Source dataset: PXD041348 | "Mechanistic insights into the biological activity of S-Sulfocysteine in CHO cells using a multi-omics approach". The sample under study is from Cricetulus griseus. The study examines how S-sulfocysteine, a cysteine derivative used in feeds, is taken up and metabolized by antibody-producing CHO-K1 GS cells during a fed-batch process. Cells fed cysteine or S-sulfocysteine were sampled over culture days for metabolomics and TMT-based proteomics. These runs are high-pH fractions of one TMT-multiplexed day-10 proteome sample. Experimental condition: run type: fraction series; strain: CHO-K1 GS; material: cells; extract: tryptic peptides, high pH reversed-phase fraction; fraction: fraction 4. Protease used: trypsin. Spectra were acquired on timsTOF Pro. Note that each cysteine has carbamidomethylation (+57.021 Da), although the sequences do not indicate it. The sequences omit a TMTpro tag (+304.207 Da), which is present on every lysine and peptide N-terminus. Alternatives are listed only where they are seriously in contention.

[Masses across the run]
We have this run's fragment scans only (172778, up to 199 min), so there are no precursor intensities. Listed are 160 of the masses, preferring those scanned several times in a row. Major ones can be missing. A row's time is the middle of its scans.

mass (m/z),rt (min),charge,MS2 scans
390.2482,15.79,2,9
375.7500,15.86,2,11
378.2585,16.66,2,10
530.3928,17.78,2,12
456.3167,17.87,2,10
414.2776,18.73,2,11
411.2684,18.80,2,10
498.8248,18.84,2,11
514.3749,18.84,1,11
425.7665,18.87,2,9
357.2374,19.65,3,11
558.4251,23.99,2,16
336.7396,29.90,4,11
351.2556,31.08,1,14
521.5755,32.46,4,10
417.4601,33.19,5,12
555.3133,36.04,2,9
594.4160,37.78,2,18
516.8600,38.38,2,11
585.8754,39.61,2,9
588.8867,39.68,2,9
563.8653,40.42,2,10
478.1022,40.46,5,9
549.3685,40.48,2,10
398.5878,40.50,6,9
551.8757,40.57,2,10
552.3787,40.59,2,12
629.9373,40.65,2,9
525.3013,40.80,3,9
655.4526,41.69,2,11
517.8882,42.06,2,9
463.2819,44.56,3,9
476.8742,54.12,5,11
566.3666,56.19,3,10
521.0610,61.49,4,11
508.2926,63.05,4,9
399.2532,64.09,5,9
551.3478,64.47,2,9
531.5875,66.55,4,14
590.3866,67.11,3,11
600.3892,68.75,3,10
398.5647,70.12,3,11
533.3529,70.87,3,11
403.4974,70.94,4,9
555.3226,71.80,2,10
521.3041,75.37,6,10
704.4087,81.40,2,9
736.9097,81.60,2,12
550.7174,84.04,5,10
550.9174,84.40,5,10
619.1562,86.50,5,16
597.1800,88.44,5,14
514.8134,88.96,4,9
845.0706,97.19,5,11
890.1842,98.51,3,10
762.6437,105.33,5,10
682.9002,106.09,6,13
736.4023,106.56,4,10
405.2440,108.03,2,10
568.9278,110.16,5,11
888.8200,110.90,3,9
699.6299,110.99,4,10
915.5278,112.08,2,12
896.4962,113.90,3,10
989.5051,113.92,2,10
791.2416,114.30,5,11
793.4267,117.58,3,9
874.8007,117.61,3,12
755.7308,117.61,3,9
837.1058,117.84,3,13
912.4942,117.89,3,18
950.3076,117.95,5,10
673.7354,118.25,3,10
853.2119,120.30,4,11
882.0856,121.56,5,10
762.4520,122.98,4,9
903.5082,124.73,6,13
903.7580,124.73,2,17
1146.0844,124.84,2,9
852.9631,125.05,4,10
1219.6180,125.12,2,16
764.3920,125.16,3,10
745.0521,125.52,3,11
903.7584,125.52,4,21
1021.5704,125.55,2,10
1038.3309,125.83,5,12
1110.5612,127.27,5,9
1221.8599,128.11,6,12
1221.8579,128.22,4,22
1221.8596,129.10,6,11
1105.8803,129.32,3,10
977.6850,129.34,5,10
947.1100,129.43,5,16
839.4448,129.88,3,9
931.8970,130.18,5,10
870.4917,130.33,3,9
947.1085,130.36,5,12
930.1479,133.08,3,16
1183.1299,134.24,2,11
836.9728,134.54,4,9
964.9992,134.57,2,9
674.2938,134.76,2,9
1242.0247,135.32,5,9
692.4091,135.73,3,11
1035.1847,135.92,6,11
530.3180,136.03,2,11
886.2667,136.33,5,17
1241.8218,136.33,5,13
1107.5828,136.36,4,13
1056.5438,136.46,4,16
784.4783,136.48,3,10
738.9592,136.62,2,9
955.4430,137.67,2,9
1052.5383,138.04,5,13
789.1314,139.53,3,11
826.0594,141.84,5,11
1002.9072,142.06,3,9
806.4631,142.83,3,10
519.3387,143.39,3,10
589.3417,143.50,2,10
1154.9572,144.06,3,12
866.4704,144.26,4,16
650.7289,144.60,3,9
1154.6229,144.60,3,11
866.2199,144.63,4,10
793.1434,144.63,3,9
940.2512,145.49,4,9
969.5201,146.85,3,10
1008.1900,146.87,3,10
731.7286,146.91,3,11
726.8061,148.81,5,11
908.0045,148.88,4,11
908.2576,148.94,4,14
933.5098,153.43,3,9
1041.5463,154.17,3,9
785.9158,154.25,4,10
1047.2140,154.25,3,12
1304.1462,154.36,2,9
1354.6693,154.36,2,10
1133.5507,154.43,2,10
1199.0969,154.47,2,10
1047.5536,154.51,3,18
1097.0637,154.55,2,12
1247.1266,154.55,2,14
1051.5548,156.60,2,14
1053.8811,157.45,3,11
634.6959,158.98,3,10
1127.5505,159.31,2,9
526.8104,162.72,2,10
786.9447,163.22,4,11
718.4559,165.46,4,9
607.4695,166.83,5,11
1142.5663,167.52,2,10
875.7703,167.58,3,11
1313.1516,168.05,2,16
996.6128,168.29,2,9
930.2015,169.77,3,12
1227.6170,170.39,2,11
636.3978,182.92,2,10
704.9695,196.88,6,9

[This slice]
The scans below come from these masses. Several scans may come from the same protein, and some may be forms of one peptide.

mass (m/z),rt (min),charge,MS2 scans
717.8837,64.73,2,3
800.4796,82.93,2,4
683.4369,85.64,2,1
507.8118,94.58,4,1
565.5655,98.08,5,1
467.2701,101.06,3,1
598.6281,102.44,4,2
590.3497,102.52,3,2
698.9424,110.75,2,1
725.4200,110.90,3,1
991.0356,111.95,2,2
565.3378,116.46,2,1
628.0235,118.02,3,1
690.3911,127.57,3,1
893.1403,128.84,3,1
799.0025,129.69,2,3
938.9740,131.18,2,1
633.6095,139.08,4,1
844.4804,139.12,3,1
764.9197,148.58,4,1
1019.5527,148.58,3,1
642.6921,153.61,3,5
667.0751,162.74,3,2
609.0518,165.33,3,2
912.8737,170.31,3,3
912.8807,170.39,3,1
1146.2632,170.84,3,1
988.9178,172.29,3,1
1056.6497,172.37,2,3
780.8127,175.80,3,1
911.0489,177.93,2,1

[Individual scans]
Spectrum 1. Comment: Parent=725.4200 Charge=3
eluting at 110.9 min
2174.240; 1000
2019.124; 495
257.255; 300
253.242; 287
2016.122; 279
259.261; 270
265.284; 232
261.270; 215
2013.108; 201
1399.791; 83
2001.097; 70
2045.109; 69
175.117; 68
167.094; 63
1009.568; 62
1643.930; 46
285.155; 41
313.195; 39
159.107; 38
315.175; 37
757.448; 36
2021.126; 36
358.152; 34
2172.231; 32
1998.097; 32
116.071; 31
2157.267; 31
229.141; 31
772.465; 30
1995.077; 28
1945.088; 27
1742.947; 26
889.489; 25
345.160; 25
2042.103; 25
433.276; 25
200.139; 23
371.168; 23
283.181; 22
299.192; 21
Rank 1: QISRPSAAGINLMIGSVR - fairly high, 90%
Protein: ATP-dependent RNA helicase A (Dhx9, A0A9J7G2T1)
Labelled peaks: 2174.24 -> precursor | 1399.79 -> b11 | 175.12 -> y1 | 1643.93 -> b13 | 757.45 -> y7-H2O | 772.47 -> b4-NH3 | 889.49 -> y8 | 433.28 -> b1

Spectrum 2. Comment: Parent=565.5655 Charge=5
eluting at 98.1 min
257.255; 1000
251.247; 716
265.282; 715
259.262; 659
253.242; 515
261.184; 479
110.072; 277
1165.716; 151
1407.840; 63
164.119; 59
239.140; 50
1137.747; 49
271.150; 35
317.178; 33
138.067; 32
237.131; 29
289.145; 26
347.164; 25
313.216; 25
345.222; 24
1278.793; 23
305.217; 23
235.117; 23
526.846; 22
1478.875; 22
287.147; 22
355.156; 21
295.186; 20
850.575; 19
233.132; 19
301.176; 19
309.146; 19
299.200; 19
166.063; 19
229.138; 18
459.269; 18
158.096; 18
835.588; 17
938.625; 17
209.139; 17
Rank 1: LKGSGNLEAIHVIKK - fairly high, 90%
Protein: T-complex protein 1 subunit beta (Cct2, G3HZ42)
Labelled peaks: 110.07 -> immonium H | 1165.72 -> b6 | 1407.84 -> b8 | 1278.79 -> b7 | 305.22 -> intact tag | 1478.88 -> b9

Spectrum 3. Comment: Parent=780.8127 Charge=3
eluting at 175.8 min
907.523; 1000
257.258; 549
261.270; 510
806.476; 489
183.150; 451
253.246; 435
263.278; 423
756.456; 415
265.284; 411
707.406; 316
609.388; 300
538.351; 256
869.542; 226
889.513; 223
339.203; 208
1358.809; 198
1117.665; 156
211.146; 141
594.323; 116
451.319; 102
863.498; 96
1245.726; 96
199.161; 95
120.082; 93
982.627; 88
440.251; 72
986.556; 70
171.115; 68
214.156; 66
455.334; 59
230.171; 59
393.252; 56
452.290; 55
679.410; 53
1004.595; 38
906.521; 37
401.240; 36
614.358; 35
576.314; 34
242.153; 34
Rank 1: GMTLVTPLQLLLFASK - high, 99%
Protein: ATP-dependent RNA helicase A (Dhx9, A0A9J7G2T1)
Labelled peaks: 907.52 -> b6 | 806.48 -> b5 | 183.15 -> int. PL-CO | 756.46 -> y4 | 707.41 -> b4 | 609.39 -> y3 | 538.35 -> y2 | 869.54 -> y5 | 889.51 -> b6-H2O | 339.20 -> int. PLQ | 1358.81 -> b10 | 1117.67 -> b8 | 211.15 -> int. PL | 594.32 -> b3 | 451.32 -> y1 | 1245.73 -> b9 | 120.08 -> immonium F | 982.63 -> y6 | 440.25 -> int. TPLQ | 452.29 -> int. PLQL | 679.41 -> a4 | 576.31 -> b3-H2O

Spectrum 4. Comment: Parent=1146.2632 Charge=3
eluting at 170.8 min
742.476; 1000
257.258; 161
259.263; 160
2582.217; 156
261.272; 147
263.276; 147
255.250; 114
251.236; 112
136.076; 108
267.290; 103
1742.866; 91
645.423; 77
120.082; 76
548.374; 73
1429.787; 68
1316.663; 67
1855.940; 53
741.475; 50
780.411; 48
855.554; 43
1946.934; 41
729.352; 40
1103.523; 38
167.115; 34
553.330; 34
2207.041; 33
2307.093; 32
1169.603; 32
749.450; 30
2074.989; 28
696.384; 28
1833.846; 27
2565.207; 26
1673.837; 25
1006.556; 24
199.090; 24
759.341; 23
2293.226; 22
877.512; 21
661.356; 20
Rank 1: TFPVQEYFLEDCIQMTQFIPPPK - high, 99%
Protein: ATP-dependent RNA helicase A (Dhx9, A0A9J7G2T1)
Labelled peaks: 742.48 -> y4 | 2582.22 -> b18 | 136.08 -> immonium Y | 645.42 -> y3 | 120.08 -> immonium F | 548.37 -> y2 | 1429.79 -> b9 | 1316.66 -> b8 | 855.55 -> y5 | 1946.93 -> b13 | 553.33 -> b2 | 2307.09 -> b16 | 1169.60 -> b7 | 749.45 -> b4 | 2074.99 -> b14 | 1833.85 -> b12 | 2565.21 -> b18-NH3 | 1673.84 -> b11 | 1006.56 -> b6 | 877.51 -> b5

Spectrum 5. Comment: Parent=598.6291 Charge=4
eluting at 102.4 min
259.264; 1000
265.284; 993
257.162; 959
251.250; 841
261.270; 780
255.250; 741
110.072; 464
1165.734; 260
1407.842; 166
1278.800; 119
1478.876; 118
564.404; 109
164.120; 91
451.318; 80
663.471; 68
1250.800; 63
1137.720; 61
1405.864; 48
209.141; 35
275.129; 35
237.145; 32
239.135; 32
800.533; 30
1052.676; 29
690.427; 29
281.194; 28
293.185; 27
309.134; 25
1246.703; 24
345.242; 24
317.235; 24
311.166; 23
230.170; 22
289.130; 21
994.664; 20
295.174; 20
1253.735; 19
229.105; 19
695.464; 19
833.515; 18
Against scan 2, this peptide measures about 432.30 Da lighter. Recurring here: scan 2's b7, b8 and b9.
Rank 1: LKGSGNLEAIHVIK - high, 99%
Protein: T-complex protein 1 subunit beta (Cct2, G3HZ42)
Labelled peaks: 110.07 -> immonium H | 1407.84 -> b8 | 1278.80 -> b7 | 1478.88 -> b9 | 564.40 -> y2 | 451.32 -> y1 | 663.47 -> y3 | 1250.80 -> a7 | 800.53 -> y4 | 690.43 -> y10-H2O^2 | 994.66 -> b4

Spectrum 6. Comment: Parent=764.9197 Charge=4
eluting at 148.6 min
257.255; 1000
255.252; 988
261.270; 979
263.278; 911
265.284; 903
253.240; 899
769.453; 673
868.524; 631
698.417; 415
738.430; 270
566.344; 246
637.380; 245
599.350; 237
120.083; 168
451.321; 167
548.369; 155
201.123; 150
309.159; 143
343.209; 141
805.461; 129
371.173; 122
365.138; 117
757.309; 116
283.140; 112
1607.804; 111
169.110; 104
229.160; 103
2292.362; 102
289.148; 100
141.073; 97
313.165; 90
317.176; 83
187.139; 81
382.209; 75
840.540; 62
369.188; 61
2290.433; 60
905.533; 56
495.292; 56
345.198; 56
Rank 1: FFVAVPGQVISPQSGSGGADLTADK - fairly high, 90%
Protein: C-Jun-amino-terminal kinase-interacting protein 4 (Spag9, A0A9J7G9G2)
Labelled peaks: 769.45 -> b4 | 868.52 -> b5 | 698.42 -> b3 | 738.43 -> y4 | 566.34 -> y2 | 637.38 -> y3 | 599.35 -> b2 | 120.08 -> immonium F | 451.32 -> y1 | 283.14 -> int. PGQ | 1607.80 -> y14 | 382.21 -> int. VPGQ | 495.29 -> int. PGQVI

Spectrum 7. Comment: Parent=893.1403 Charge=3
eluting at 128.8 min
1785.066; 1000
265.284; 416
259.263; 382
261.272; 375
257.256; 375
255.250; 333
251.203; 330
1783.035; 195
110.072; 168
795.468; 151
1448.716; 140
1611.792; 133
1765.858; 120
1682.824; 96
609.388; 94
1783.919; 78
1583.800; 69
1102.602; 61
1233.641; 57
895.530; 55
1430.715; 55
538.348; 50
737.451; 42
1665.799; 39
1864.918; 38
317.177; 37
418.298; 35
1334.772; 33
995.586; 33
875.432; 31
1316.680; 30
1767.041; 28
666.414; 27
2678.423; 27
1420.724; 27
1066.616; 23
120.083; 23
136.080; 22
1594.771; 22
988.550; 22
Rank 1: LFTAHNNMTNYATVWASK - high, 99%
Protein: ATP-dependent RNA helicase A (Dhx9, A0A9J7G2T1)
Labelled peaks: 110.07 -> immonium H | 795.47 -> y4 | 1448.72 -> b10 | 1611.79 -> b11 | 1765.86 -> b13-H2O | 1682.82 -> b12 | 609.39 -> y3 | 1583.80 -> a11 | 1102.60 -> b7 | 1233.64 -> b8 | 1430.72 -> b10-H2O | 538.35 -> y2 | 737.45 -> b4 | 1665.80 -> b12-NH3 | 1864.92 -> b14-H2O | 418.30 -> b1 | 995.59 -> y6 | 1316.68 -> b9-H2O | 666.41 -> b3 | 1420.72 -> a10 | 1066.62 -> y7 | 120.08 -> immonium F | 1594.77 -> b11-NH3 | 988.55 -> b6

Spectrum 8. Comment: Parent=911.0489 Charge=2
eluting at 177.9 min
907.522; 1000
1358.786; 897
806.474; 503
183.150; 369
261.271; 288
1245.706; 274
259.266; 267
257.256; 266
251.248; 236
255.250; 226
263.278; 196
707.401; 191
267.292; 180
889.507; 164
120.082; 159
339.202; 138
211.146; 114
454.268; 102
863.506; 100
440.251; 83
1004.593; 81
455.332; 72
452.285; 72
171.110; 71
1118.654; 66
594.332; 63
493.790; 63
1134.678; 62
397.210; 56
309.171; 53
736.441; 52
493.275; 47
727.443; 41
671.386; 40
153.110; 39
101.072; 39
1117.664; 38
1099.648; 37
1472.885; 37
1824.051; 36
Against scan 3, this peptide measures about 519.33 Da lighter. The peaks in common include scan 3's b3, b4, b5, b6, b8, b9 and b10.
Rank 1: GMTLVTPLQLLLFA - high, 99%
Protein: ATP-dependent RNA helicase A (Dhx9, A0A9J7G2T1)
Labelled peaks: 907.52 -> b6 | 1358.79 -> b10 | 806.47 -> b5 | 1245.71 -> b9 | 707.40 -> b4 | 889.51 -> b6-H2O | 120.08 -> immonium F | 339.20 -> int. PLQ | 440.25 -> int. TPLQ | 1004.59 -> b7 | 452.29 -> int. PLQL | 594.33 -> b3 | 493.28 -> b2 | 101.07 -> immonium Q | 1117.66 -> b8 | 1099.65 -> b8-H2O

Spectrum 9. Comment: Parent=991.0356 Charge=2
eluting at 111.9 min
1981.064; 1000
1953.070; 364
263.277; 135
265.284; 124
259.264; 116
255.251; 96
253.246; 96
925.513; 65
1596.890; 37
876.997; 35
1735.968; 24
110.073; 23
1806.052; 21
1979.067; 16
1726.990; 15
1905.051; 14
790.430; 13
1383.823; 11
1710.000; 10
Rank 1: no confident match

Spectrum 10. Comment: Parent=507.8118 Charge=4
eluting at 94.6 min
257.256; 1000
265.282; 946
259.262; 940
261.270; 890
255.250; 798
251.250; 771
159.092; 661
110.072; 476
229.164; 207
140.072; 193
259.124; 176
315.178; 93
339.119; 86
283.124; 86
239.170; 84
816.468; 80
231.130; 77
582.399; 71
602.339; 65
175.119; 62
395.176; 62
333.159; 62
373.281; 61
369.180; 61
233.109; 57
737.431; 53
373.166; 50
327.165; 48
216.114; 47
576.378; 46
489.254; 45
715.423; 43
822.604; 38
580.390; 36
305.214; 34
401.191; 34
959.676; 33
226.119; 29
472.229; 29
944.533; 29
Rank 1: KIHPQTIIAGWR - high, 99%
Protein: T-complex protein 1 subunit beta (Cct2, G3HZ42)
Labelled peaks: 159.09 -> immonium W | 110.07 -> immonium H | 816.47 -> y7 | 602.34 -> y5 | 175.12 -> y1 | 489.25 -> y4 | 715.42 -> y6 | 822.60 -> a2 | 305.21 -> intact tag | 401.19 -> y3-NH3 | 959.68 -> a3 | 472.23 -> y4-NH3 | 944.53 -> y8

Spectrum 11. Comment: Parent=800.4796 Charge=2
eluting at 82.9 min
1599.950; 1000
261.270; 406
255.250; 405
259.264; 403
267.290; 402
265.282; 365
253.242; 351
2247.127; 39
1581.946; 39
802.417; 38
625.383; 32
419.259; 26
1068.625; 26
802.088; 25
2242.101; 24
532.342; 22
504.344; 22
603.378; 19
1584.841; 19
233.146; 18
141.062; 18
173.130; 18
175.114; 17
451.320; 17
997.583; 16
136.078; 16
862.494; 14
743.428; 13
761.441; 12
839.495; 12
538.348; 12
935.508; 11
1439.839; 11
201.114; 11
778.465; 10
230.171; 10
Rank 1: NIAGTTLSSK - fairly high, 90%
Protein: T-complex protein 1 subunit beta (Cct2, G3HZ42)
Labelled peaks: 1599.95 -> precursor | 625.38 -> y3 | 419.26 -> b1 | 1068.63 -> y8 | 532.34 -> b2 | 504.34 -> a2 | 603.38 -> b3 | 451.32 -> y1 | 997.58 -> y7 | 862.49 -> b6 | 743.43 -> b5-H2O | 761.44 -> b5 | 538.35 -> y2

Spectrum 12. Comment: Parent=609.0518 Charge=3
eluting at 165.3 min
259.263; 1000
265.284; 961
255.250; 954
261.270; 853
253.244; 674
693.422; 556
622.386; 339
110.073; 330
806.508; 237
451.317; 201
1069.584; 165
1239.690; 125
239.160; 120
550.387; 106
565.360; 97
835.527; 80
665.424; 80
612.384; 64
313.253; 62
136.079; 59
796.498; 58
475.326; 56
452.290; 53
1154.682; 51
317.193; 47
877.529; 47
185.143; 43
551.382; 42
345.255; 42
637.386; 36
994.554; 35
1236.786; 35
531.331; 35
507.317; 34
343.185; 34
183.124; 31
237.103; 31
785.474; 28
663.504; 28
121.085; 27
Rank 1: FIGAIAIGDLVK - high, 99%
Protein: T-complex protein 1 subunit beta (Cct2, G3HZ42)
Labelled peaks: 693.42 -> b4 | 622.39 -> b3 | 806.51 -> b5 | 451.32 -> y1 | 550.39 -> y2 | 565.36 -> b2 | 835.53 -> y5 | 665.42 -> a4 | 452.29 -> b1

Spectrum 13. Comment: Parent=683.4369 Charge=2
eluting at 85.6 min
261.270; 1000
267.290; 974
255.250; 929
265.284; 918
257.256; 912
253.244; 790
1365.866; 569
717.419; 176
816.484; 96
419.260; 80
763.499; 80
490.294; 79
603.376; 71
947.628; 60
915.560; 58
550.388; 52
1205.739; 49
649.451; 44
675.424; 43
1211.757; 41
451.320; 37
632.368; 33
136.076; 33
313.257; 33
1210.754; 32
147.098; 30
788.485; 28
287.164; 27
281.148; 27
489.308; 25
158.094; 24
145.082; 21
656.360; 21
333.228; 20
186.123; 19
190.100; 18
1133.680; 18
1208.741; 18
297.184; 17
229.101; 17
Rank 1: NALNVVK - fairly high, 85%
Protein: C-Jun-amino-terminal kinase-interacting protein 4 (Spag9, A0A9J7G9G2)
Labelled peaks: 1365.87 -> precursor | 717.42 -> b4 | 816.48 -> b5 | 419.26 -> b1 | 763.50 -> y4 | 490.29 -> b2 | 603.38 -> b3 | 947.63 -> y6 | 915.56 -> b6 | 550.39 -> y2 | 649.45 -> y3 | 451.32 -> y1

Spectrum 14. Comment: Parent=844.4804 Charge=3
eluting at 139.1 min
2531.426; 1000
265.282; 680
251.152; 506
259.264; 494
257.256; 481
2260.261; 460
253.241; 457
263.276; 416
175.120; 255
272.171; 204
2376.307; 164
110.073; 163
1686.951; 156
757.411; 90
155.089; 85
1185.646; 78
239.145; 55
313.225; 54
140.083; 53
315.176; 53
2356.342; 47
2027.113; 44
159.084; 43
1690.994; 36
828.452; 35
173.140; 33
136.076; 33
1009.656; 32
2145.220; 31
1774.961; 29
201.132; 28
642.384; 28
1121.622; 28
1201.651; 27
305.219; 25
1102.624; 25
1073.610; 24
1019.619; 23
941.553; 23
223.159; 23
Rank 1: SLHDALCVLAQTVKDPR - high, 99%
Protein: T-complex protein 1 subunit beta (Cct2, G3HZ42)
Labelled peaks: 2531.43 -> precursor | 2260.26 -> b15 | 175.12 -> y1 | 272.17 -> y2 | 110.07 -> immonium H | 1686.95 -> y12-NH3 | 757.41 -> b4 | 2027.11 -> y15 | 828.45 -> b5 | 2145.22 -> b14 | 642.38 -> b3 | 1121.62 -> b15-H2O^2 | 1019.62 -> y6 | 941.55 -> b6

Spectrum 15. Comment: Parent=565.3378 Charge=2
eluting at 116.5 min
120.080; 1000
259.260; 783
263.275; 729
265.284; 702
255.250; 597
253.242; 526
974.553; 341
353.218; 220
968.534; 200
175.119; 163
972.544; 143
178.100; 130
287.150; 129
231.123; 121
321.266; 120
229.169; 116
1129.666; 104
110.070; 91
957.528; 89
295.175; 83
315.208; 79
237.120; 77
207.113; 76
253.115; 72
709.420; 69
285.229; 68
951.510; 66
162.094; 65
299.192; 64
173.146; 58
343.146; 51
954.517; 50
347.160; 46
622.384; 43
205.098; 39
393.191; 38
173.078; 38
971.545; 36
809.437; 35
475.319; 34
Rank 1: LGFSFVR - fairly high, 90%
Protein: C-Jun-amino-terminal kinase-interacting protein 4 (Spag9, A0A9J7G9G2)
Labelled peaks: 120.08 -> immonium F | 175.12 -> y1 | 1129.67 -> precursor | 709.42 -> b4 | 622.38 -> b3 | 475.32 -> b2

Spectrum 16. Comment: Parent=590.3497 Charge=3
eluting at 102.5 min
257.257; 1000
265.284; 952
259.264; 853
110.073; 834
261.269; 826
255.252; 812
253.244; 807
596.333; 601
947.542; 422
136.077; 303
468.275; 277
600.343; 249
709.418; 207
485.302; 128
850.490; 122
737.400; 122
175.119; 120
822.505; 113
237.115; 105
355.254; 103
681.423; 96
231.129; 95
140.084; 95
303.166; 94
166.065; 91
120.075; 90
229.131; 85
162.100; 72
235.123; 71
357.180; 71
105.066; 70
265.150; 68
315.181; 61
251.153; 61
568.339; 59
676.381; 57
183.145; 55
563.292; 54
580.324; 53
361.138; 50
Rank 1: YQILPLHSQIPR - high, 99%
Protein: ATP-dependent RNA helicase A (Dhx9, A0A9J7G2T1)
Labelled peaks: 110.07 -> immonium H | 596.33 -> b2 | 947.54 -> y8 | 136.08 -> immonium Y | 468.28 -> b1 | 600.34 -> y5 | 709.42 -> b3 | 850.49 -> y7 | 737.40 -> y6 | 175.12 -> y1 | 822.51 -> b4 | 681.42 -> a3 | 568.34 -> a2 | 563.29 -> int. PLHSQ

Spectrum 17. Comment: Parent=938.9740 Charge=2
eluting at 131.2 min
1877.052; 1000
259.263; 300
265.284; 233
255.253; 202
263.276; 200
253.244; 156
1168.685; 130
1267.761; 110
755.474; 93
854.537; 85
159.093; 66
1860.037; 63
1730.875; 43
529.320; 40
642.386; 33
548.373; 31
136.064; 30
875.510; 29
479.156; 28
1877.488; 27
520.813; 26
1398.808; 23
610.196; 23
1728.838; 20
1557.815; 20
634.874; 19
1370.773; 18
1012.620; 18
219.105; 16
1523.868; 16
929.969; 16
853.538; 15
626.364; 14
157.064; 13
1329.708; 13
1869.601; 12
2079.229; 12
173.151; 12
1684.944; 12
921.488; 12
Rank 1: SHLIVWQVMCGNE - high, 99%
Protein: C-Jun-amino-terminal kinase-interacting protein 4 (Spag9, A0A9J7G9G2)
Labelled peaks: 1168.69 -> b7 | 1267.76 -> b8 | 755.47 -> b4 | 854.54 -> b5 | 159.09 -> immonium W | 642.39 -> b3 | 479.16 -> y4 | 520.81 -> b6^2 | 1398.81 -> b9 | 610.20 -> y5 | 929.97 -> precursor-H2O^2

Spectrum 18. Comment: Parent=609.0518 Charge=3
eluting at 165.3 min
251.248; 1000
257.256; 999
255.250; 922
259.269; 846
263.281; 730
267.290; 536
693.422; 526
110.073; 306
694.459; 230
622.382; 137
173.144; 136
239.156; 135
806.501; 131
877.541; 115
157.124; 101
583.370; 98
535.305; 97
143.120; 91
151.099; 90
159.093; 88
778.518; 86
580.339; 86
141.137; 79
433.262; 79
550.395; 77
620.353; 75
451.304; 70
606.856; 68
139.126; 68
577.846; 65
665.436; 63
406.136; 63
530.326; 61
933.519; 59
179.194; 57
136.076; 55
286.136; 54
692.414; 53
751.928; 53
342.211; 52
Same precursor as scan 12 and at about the same time. Shared peaks include that scan's b3, b4, b5 and y2.
Rank 1: FIGAIAIGDLVK - low, 60%
Protein: T-complex protein 1 subunit beta (Cct2, G3HZ42), if the peptide is right
Labelled peaks: 693.42 -> b4 | 622.38 -> b3 | 806.50 -> b5 | 877.54 -> b6 | 550.40 -> y2

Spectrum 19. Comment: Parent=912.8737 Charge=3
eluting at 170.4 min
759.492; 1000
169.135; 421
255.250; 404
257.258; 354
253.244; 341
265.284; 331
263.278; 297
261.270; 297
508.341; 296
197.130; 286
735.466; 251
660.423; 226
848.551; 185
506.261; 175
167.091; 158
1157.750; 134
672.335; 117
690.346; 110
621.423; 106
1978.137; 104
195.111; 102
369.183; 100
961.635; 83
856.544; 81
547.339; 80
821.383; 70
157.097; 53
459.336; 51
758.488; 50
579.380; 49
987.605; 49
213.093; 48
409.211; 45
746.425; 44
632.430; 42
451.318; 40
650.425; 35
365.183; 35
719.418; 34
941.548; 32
Rank 1: LEIVPPPVDPSMPVILNIGK - high, 99%
Protein: ATP-dependent RNA helicase A (Dhx9, A0A9J7G2T1)
Labelled peaks: 759.49 -> b4 | 508.34 -> y2 | 735.47 -> y4 | 660.42 -> b3 | 848.55 -> y5 | 506.26 -> int. PPPVD | 1157.75 -> y8 | 621.42 -> y3 | 1978.14 -> y16 | 961.64 -> y6 | 856.54 -> b5 | 547.34 -> b2 | 579.38 -> y8^2 | 632.43 -> a3 | 451.32 -> y1 | 650.43 -> int. PVILNI

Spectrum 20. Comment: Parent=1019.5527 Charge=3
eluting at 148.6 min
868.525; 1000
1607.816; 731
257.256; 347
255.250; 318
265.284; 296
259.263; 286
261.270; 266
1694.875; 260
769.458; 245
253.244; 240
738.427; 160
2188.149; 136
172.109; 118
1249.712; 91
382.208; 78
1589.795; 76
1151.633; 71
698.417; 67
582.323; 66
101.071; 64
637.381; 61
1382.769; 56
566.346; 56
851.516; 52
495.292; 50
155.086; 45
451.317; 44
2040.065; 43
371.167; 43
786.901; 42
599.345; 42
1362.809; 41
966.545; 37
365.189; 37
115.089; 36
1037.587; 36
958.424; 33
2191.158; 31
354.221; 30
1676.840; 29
The same neutral mass as scan 6, in a different charge state and at about the same time. The peaks in common include that scan's b3, b4, b5, y1, y2, y3, y4 and y14.
Rank 1: FFVAVPGQVISPQSGSGGADLTADK - high, 99%
Protein: C-Jun-amino-terminal kinase-interacting protein 4 (Spag9, A0A9J7G9G2)
Labelled peaks: 868.53 -> b5 | 1607.82 -> y14 | 1694.88 -> y15 | 769.46 -> b4 | 738.43 -> y4 | 2188.15 -> b20-H2O | 1249.71 -> b9 | 382.21 -> int. VPGQ | 1589.80 -> y14-H2O | 1151.63 -> y9 | 698.42 -> b3 | 582.32 -> int. PGQVIS | 101.07 -> immonium Q | 637.38 -> y3 | 566.35 -> y2 | 851.52 -> y5 | 495.29 -> int. PGQVI | 451.32 -> y1 | 599.35 -> b2 | 1362.81 -> b10 | 966.55 -> y6 | 1037.59 -> y7 | 1676.84 -> y15-H2O

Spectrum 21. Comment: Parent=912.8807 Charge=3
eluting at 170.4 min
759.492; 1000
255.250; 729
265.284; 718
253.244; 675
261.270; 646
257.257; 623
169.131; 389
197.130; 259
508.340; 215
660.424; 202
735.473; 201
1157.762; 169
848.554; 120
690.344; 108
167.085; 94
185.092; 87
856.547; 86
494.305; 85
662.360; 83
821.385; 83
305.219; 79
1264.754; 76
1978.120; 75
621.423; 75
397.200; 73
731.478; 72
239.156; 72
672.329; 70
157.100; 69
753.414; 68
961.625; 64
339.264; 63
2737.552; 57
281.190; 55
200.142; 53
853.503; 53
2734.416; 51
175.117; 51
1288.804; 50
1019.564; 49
Same precursor as scan 19 and at about the same time. Shared peaks include that scan's b5, y2, y3, y4, y5, y6, y8 and y16.
Rank 1: LEIVPPPVDPSMPVILNIGK - high, 99%
Protein: ATP-dependent RNA helicase A (Dhx9, A0A9J7G2T1)
Labelled peaks: 759.49 -> b4 | 508.34 -> y2 | 660.42 -> b3 | 735.47 -> y4 | 1157.76 -> y8 | 848.55 -> y5 | 856.55 -> b5 | 1264.75 -> b9 | 1978.12 -> y16 | 621.42 -> y3 | 961.63 -> y6 | 1288.80 -> y9

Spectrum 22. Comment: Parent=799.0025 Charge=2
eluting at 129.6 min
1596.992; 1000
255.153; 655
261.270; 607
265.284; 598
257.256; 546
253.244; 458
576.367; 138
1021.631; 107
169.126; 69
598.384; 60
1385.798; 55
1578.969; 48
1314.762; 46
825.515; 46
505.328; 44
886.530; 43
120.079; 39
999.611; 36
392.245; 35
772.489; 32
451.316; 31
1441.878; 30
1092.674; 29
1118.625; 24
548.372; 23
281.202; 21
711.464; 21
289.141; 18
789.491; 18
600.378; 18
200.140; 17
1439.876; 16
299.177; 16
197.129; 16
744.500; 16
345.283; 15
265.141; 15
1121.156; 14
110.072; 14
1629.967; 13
Rank 1: SLAPVNIFK - fairly high, 90%
Protein: T-complex protein 1 subunit beta (Cct2, G3HZ42)
Labelled peaks: 1596.99 -> precursor | 576.37 -> b3 | 1021.63 -> y6 | 598.38 -> y2 | 825.52 -> y4 | 505.33 -> b2 | 886.53 -> b6 | 120.08 -> immonium F | 999.61 -> b7 | 392.25 -> b1 | 772.49 -> b5 | 451.32 -> y1 | 1092.67 -> y7 | 548.37 -> a3 | 711.46 -> y3

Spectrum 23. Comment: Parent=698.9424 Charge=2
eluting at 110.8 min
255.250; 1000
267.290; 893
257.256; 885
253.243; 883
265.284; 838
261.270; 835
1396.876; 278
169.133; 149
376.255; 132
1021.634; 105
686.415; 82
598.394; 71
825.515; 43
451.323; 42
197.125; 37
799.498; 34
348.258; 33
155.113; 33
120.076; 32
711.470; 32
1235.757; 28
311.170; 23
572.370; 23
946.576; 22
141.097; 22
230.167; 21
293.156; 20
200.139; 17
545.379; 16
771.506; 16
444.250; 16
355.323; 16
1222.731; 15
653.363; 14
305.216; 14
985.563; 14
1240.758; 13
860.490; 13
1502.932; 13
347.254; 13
Relative to scan 22, this peptide measures about 200.12 Da lighter. Shared peaks include scan 22's y1, y2, y3, y4 and y6. Moved by the same mass: scan 22's b3 to 376.26 (b1 here), b5 to 572.37 (b3 here), b6 to 686.42 (b4 here), b7 to 799.50 (b5 here).
Rank 1: APVNIFK - medium, 70%
Protein: T-complex protein 1 subunit beta (Cct2, G3HZ42), if the peptide is right
Labelled peaks: 1396.88 -> precursor | 376.26 -> b1 | 1021.63 -> y6 | 686.42 -> b4 | 598.39 -> y2 | 825.52 -> y4 | 451.32 -> y1 | 799.50 -> b5 | 348.26 -> a1 | 711.47 -> y3 | 572.37 -> b3 | 946.58 -> b6 | 771.51 -> a5 | 305.22 -> intact tag

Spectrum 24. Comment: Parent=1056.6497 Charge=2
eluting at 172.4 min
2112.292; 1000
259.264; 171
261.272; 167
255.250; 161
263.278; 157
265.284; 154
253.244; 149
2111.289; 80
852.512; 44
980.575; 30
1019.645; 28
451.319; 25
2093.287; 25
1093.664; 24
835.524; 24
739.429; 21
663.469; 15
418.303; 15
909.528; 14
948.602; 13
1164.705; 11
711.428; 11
Compared with scan 12, this peptide measures about 287.15 Da heavier. The peaks in common include scan 12's y1 and y5. Shifted by that mass: scan 12's b1 to 739.43 (b4 here), b2 to 852.51 (b5 here), b3 to 909.53 (b6 here), b4 to 980.58 (b7 here), b5 to 1093.66 (b8 here).
Rank 1: LSSFIGAIAIGDLVK - fairly high, 90%
Protein: T-complex protein 1 subunit beta (Cct2, G3HZ42)
Labelled peaks: 2112.29 -> precursor | 852.51 -> b5 | 980.58 -> b7 | 1019.65 -> y7 | 451.32 -> y1 | 1093.66 -> b8 | 835.52 -> y5 | 739.43 -> b4 | 663.47 -> y3 | 418.30 -> b1 | 909.53 -> b6 | 948.60 -> y6 | 1164.71 -> b9

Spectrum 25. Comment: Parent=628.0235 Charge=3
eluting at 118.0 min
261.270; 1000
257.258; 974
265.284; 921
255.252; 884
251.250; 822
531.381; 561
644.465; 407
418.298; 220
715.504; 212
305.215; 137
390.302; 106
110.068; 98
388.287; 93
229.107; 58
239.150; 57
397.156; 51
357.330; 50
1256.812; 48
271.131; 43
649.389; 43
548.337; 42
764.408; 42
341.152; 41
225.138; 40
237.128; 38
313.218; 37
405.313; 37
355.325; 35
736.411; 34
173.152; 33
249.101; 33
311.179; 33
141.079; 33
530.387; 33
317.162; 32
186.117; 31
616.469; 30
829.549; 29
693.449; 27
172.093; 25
Rank 1: ILIANTGMDTD[-18.0106]K - medium, 75%; or ILIANTGMDT[-18.0106]DK - very low, 15%
The site of the modification is ambiguous.
Protein: T-complex protein 1 subunit beta (Cct2, G3HZ42)
Labelled peaks, taking the likeliest candidate: 531.38 -> b2 | 644.47 -> b3 | 418.30 -> b1 | 715.50 -> b4 | 305.22 -> intact tag | 390.30 -> a1 | 649.39 -> y3 | 548.34 -> y2 | 764.41 -> y4 | 616.47 -> a3 | 829.55 -> b5

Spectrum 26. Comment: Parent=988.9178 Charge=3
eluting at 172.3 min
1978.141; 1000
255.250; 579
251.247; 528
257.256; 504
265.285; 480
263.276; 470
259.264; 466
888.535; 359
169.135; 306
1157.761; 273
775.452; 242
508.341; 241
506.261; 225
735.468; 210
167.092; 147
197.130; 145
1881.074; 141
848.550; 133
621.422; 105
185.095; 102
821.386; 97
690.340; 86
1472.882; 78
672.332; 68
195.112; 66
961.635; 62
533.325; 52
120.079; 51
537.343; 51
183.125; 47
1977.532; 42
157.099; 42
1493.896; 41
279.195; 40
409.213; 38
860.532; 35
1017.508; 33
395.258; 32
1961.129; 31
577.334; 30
Against scan 21, this peptide measures about 228.11 Da heavier. Shared peaks include that scan's y2, y3, y4, y5, y6, y8 and y16. Shifted by that mass: scan 21's b3 to 888.54 (b5 here).
Rank 1: LDLEIVPPPVDPSMPVILNIGK - high, 99%
Protein: ATP-dependent RNA helicase A (Dhx9, A0A9J7G2T1)
Labelled peaks: 1978.14 -> y16 | 888.54 -> b5 | 1157.76 -> y8 | 775.45 -> b4 | 508.34 -> y2 | 506.26 -> int. PPPVD | 735.47 -> y4 | 1881.07 -> y15 | 848.55 -> y5 | 621.42 -> y3 | 1472.88 -> y11 | 961.64 -> y6 | 533.33 -> b2 | 537.34 -> int. PVILN

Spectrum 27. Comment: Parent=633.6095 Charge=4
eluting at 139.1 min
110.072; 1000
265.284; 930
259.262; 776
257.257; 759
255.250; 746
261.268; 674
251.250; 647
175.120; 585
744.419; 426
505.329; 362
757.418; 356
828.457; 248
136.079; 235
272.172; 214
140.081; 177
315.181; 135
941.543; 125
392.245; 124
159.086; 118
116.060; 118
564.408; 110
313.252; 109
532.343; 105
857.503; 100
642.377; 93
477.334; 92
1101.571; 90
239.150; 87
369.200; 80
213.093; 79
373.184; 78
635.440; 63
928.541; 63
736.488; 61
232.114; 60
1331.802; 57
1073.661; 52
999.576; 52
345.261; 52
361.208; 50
The same neutral mass as scan 14, at another charge and at about the same time. Recurring here: scan 14's b4, b5, b6, y1 and y2.
Rank 1: SLHDALCVLAQTVKDPR - high, 99%
Protein: T-complex protein 1 subunit beta (Cct2, G3HZ42)
Labelled peaks: 110.07 -> immonium H | 175.12 -> y1 | 505.33 -> b2 | 757.42 -> b4 | 828.46 -> b5 | 272.17 -> y2 | 941.54 -> b6 | 392.25 -> b1 | 477.33 -> a2 | 1101.57 -> b7 | 1331.80 -> y9
Likely co-fragmented peptide: NLPDLAAYTALK (3+, m/z 633.38): 532.34 -> b2 | 564.41 -> y2 | 635.44 -> y3 | 736.49 -> y4 | 744.42 -> b4 | 857.50 -> b5 | 928.54 -> b6 | 999.58 -> b7

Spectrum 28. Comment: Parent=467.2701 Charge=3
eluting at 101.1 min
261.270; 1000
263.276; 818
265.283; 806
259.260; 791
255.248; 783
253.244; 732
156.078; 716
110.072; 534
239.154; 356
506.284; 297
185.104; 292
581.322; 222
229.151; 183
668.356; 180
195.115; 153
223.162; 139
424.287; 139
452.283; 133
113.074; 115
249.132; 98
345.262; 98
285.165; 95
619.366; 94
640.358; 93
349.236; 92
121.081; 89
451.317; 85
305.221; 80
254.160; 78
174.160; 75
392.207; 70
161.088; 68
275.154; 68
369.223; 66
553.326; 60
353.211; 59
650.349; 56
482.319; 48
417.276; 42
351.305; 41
Rank 1: FESILPRPH - high, 99%
Protein: ATP-dependent RNA helicase A (Dhx9, A0A9J7G2T1)
Labelled peaks: 156.08 -> y1 | 110.07 -> immonium H | 506.28 -> y4 | 581.32 -> b2 | 668.36 -> b3 | 424.29 -> a1 | 452.28 -> b1 | 619.37 -> y5 | 640.36 -> a3 | 392.21 -> y3-NH3 | 553.33 -> a2 | 650.35 -> b3-H2O

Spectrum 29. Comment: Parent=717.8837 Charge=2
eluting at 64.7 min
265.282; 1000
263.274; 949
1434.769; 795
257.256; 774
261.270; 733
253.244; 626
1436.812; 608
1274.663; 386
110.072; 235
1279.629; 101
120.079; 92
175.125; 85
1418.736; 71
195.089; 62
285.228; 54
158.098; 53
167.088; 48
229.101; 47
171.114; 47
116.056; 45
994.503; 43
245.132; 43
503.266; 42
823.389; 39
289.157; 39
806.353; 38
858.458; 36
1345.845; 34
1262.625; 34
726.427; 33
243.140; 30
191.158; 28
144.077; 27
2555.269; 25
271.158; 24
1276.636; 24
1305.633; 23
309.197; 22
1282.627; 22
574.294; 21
Rank 1: HGINCFINR - fairly high, 90%
Protein: T-complex protein 1 subunit beta (Cct2, G3HZ42)
Labelled peaks: 1434.77 -> precursor | 110.07 -> immonium H | 120.08 -> immonium F | 823.39 -> y6 | 289.16 -> y2 | 806.35 -> y6-NH3 | 726.43 -> b4

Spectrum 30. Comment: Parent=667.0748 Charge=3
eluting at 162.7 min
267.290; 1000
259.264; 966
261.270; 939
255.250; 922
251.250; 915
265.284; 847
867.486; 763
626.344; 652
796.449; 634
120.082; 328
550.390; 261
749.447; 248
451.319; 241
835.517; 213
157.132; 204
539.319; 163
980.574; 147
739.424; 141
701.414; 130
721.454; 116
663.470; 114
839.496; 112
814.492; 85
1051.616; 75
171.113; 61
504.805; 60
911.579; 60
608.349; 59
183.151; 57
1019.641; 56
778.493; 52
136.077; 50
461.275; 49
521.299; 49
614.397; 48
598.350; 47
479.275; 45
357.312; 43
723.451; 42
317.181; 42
Relative to scan 24, this peptide measures about 113.08 Da lighter. Recurring here: that scan's y1, y3, y5 and y7. Shifted by that mass: that scan's b4 to 626.34 (b3 here), b5 to 739.42 (b4 here), b6 to 796.45 (b5 here), b7 to 867.49 (b6 here), b8 to 980.57 (b7 here).
Rank 1: SSFIGAIAIGDLVK - high, 99%
Protein: T-complex protein 1 subunit beta (Cct2, G3HZ42)
Labelled peaks: 867.49 -> b6 | 626.34 -> b3 | 796.45 -> b5 | 120.08 -> immonium F | 550.39 -> y2 | 451.32 -> y1 | 835.52 -> y5 | 980.57 -> b7 | 739.42 -> b4 | 663.47 -> y3 | 839.50 -> a6 | 1051.62 -> b8 | 1019.64 -> y7 | 778.49 -> y4 | 461.28 -> b2-H2O | 598.35 -> a3 | 479.28 -> b2

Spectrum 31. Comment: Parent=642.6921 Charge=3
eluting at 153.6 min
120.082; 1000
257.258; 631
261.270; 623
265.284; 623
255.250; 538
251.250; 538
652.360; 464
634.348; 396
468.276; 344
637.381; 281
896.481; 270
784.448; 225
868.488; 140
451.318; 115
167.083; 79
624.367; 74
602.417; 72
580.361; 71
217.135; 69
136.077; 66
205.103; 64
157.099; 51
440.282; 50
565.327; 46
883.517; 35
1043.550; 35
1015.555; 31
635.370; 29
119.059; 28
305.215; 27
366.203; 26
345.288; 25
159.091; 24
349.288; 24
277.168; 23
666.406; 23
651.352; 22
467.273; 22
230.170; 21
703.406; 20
Rank 1: YPSPFFVFGEK - high, 99%
Protein: ATP-dependent RNA helicase A (Dhx9, A0A9J7G2T1)
Labelled peaks: 120.08 -> immonium F | 652.36 -> b3 | 634.35 -> b3-H2O | 468.28 -> b1 | 637.38 -> y3 | 896.48 -> b5 | 784.45 -> y4 | 868.49 -> a5 | 451.32 -> y1 | 624.37 -> a3 | 580.36 -> y2 | 136.08 -> immonium Y | 440.28 -> a1 | 565.33 -> b2 | 883.52 -> y5 | 1043.55 -> b6 | 1015.56 -> a6 | 305.22 -> intact tag

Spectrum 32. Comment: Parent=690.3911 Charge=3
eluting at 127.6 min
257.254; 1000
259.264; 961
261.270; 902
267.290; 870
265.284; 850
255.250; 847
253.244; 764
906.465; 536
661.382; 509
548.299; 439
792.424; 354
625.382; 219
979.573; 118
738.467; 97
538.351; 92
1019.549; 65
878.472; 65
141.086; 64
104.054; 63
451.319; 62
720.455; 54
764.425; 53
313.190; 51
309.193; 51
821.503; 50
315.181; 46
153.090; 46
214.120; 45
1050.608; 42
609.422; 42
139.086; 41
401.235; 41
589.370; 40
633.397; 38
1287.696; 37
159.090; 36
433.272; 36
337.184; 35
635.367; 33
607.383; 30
Relative to scan 11, the neutral mass is about 469.21 Da heavier. The peaks in common include scan 11's y1, y2 and y3.
Rank 1: QDLMNIAGTT[-18.0106]LSSK - medium, 75%; or QDLMNIAGT[-18.0106]TLSSK - very low, 10%
The site of the modification is ambiguous.
Protein: T-complex protein 1 subunit beta (Cct2, G3HZ42)
Labelled peaks, taking the likeliest candidate: 906.47 -> b5 | 661.38 -> b3 | 548.30 -> b2 | 792.42 -> b4 | 625.38 -> y3 | 979.57 -> y7 | 738.47 -> y4 | 538.35 -> y2 | 1019.55 -> b6 | 878.47 -> a5 | 104.05 -> immonium M | 451.32 -> y1 | 720.46 -> y4-H2O | 764.43 -> a4 | 821.50 -> y5 | 1050.61 -> y8 | 433.27 -> b1

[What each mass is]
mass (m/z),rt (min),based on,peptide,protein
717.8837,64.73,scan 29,HGINCFINR,Cct2
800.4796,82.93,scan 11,NIAGTTLSSK,Cct2
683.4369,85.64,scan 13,NALNVVK,Spag9
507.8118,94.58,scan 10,KIHPQTIIAGWR,Cct2
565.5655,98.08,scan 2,LKGSGNLEAIHVIKK,Cct2
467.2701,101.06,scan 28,FESILPRPH,Dhx9
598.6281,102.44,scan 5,LKGSGNLEAIHVIK,Cct2
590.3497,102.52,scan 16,YQILPLHSQIPR,Dhx9
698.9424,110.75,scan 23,APVNIFK (uncertain),"Cct2, if the peptide is right"
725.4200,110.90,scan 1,QISRPSAAGINLMIGSVR,Dhx9
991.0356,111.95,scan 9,no label,-
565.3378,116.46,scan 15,LGFSFVR,Spag9
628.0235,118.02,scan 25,ILIANTGMDTD[-18.0106]K (site uncertain),Cct2
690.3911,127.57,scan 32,QDLMNIAGTT[-18.0106]LSSK (site uncertain),Cct2
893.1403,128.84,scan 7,LFTAHNNMTNYATVWASK,Dhx9
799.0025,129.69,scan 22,SLAPVNIFK,Cct2
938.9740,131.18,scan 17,SHLIVWQVMCGNE,Spag9
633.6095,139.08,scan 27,SLHDALCVLAQTVKDPR,Cct2
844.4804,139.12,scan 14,SLHDALCVLAQTVKDPR,Cct2
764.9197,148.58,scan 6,FFVAVPGQVISPQSGSGGADLTADK,Spag9
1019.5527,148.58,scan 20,FFVAVPGQVISPQSGSGGADLTADK,Spag9
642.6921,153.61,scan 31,YPSPFFVFGEK,Dhx9
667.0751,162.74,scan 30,SSFIGAIAIGDLVK,Cct2
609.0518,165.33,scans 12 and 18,FIGAIAIGDLVK,Cct2
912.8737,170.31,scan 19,LEIVPPPVDPSMPVILNIGK,Dhx9
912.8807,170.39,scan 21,LEIVPPPVDPSMPVILNIGK,Dhx9
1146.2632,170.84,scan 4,TFPVQEYFLEDCIQMTQFIPPPK,Dhx9
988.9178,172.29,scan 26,LDLEIVPPPVDPSMPVILNIGK,Dhx9
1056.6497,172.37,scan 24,LSSFIGAIAIGDLVK,Cct2
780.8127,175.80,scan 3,GMTLVTPLQLLLFASK,Dhx9
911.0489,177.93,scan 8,GMTLVTPLQLLLFA,Dhx9

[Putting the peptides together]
- Scans 1, 3, 4, 7, 8, 16, 19, 21, 26, 28 and 31: 10 peptides of ATP-dependent RNA helicase A (Dhx9, A0A9J7G2T1). These scans cover residues 297-318, 479-487, 571-593, 685-696, 742-759, 1042-1052, 1062-1077 and 1141-1158 of its 1388 residues.
- Scans 2, 5, 10, 11, 12, 14, 22, 24, 25, 27, 29, 30 and 32: 12 peptides of T-complex protein 1 subunit beta (Cct2, G3HZ42). These scans cover residues 5-13, 26-40, 120-131, 157-170, 190-204, 237-248, 285-293 and 389-405 of its 535 residues. Scans 18 and 23 may belong here too.
- Scans 6, 13, 15, 17 and 20: 4 peptides of C-Jun-amino-terminal kinase-interacting protein 4 (Spag9, A0A9J7G9G2). These scans cover residues 425-431, 1141-1147, 1241-1265 and 1322-1334 of its 1334 residues.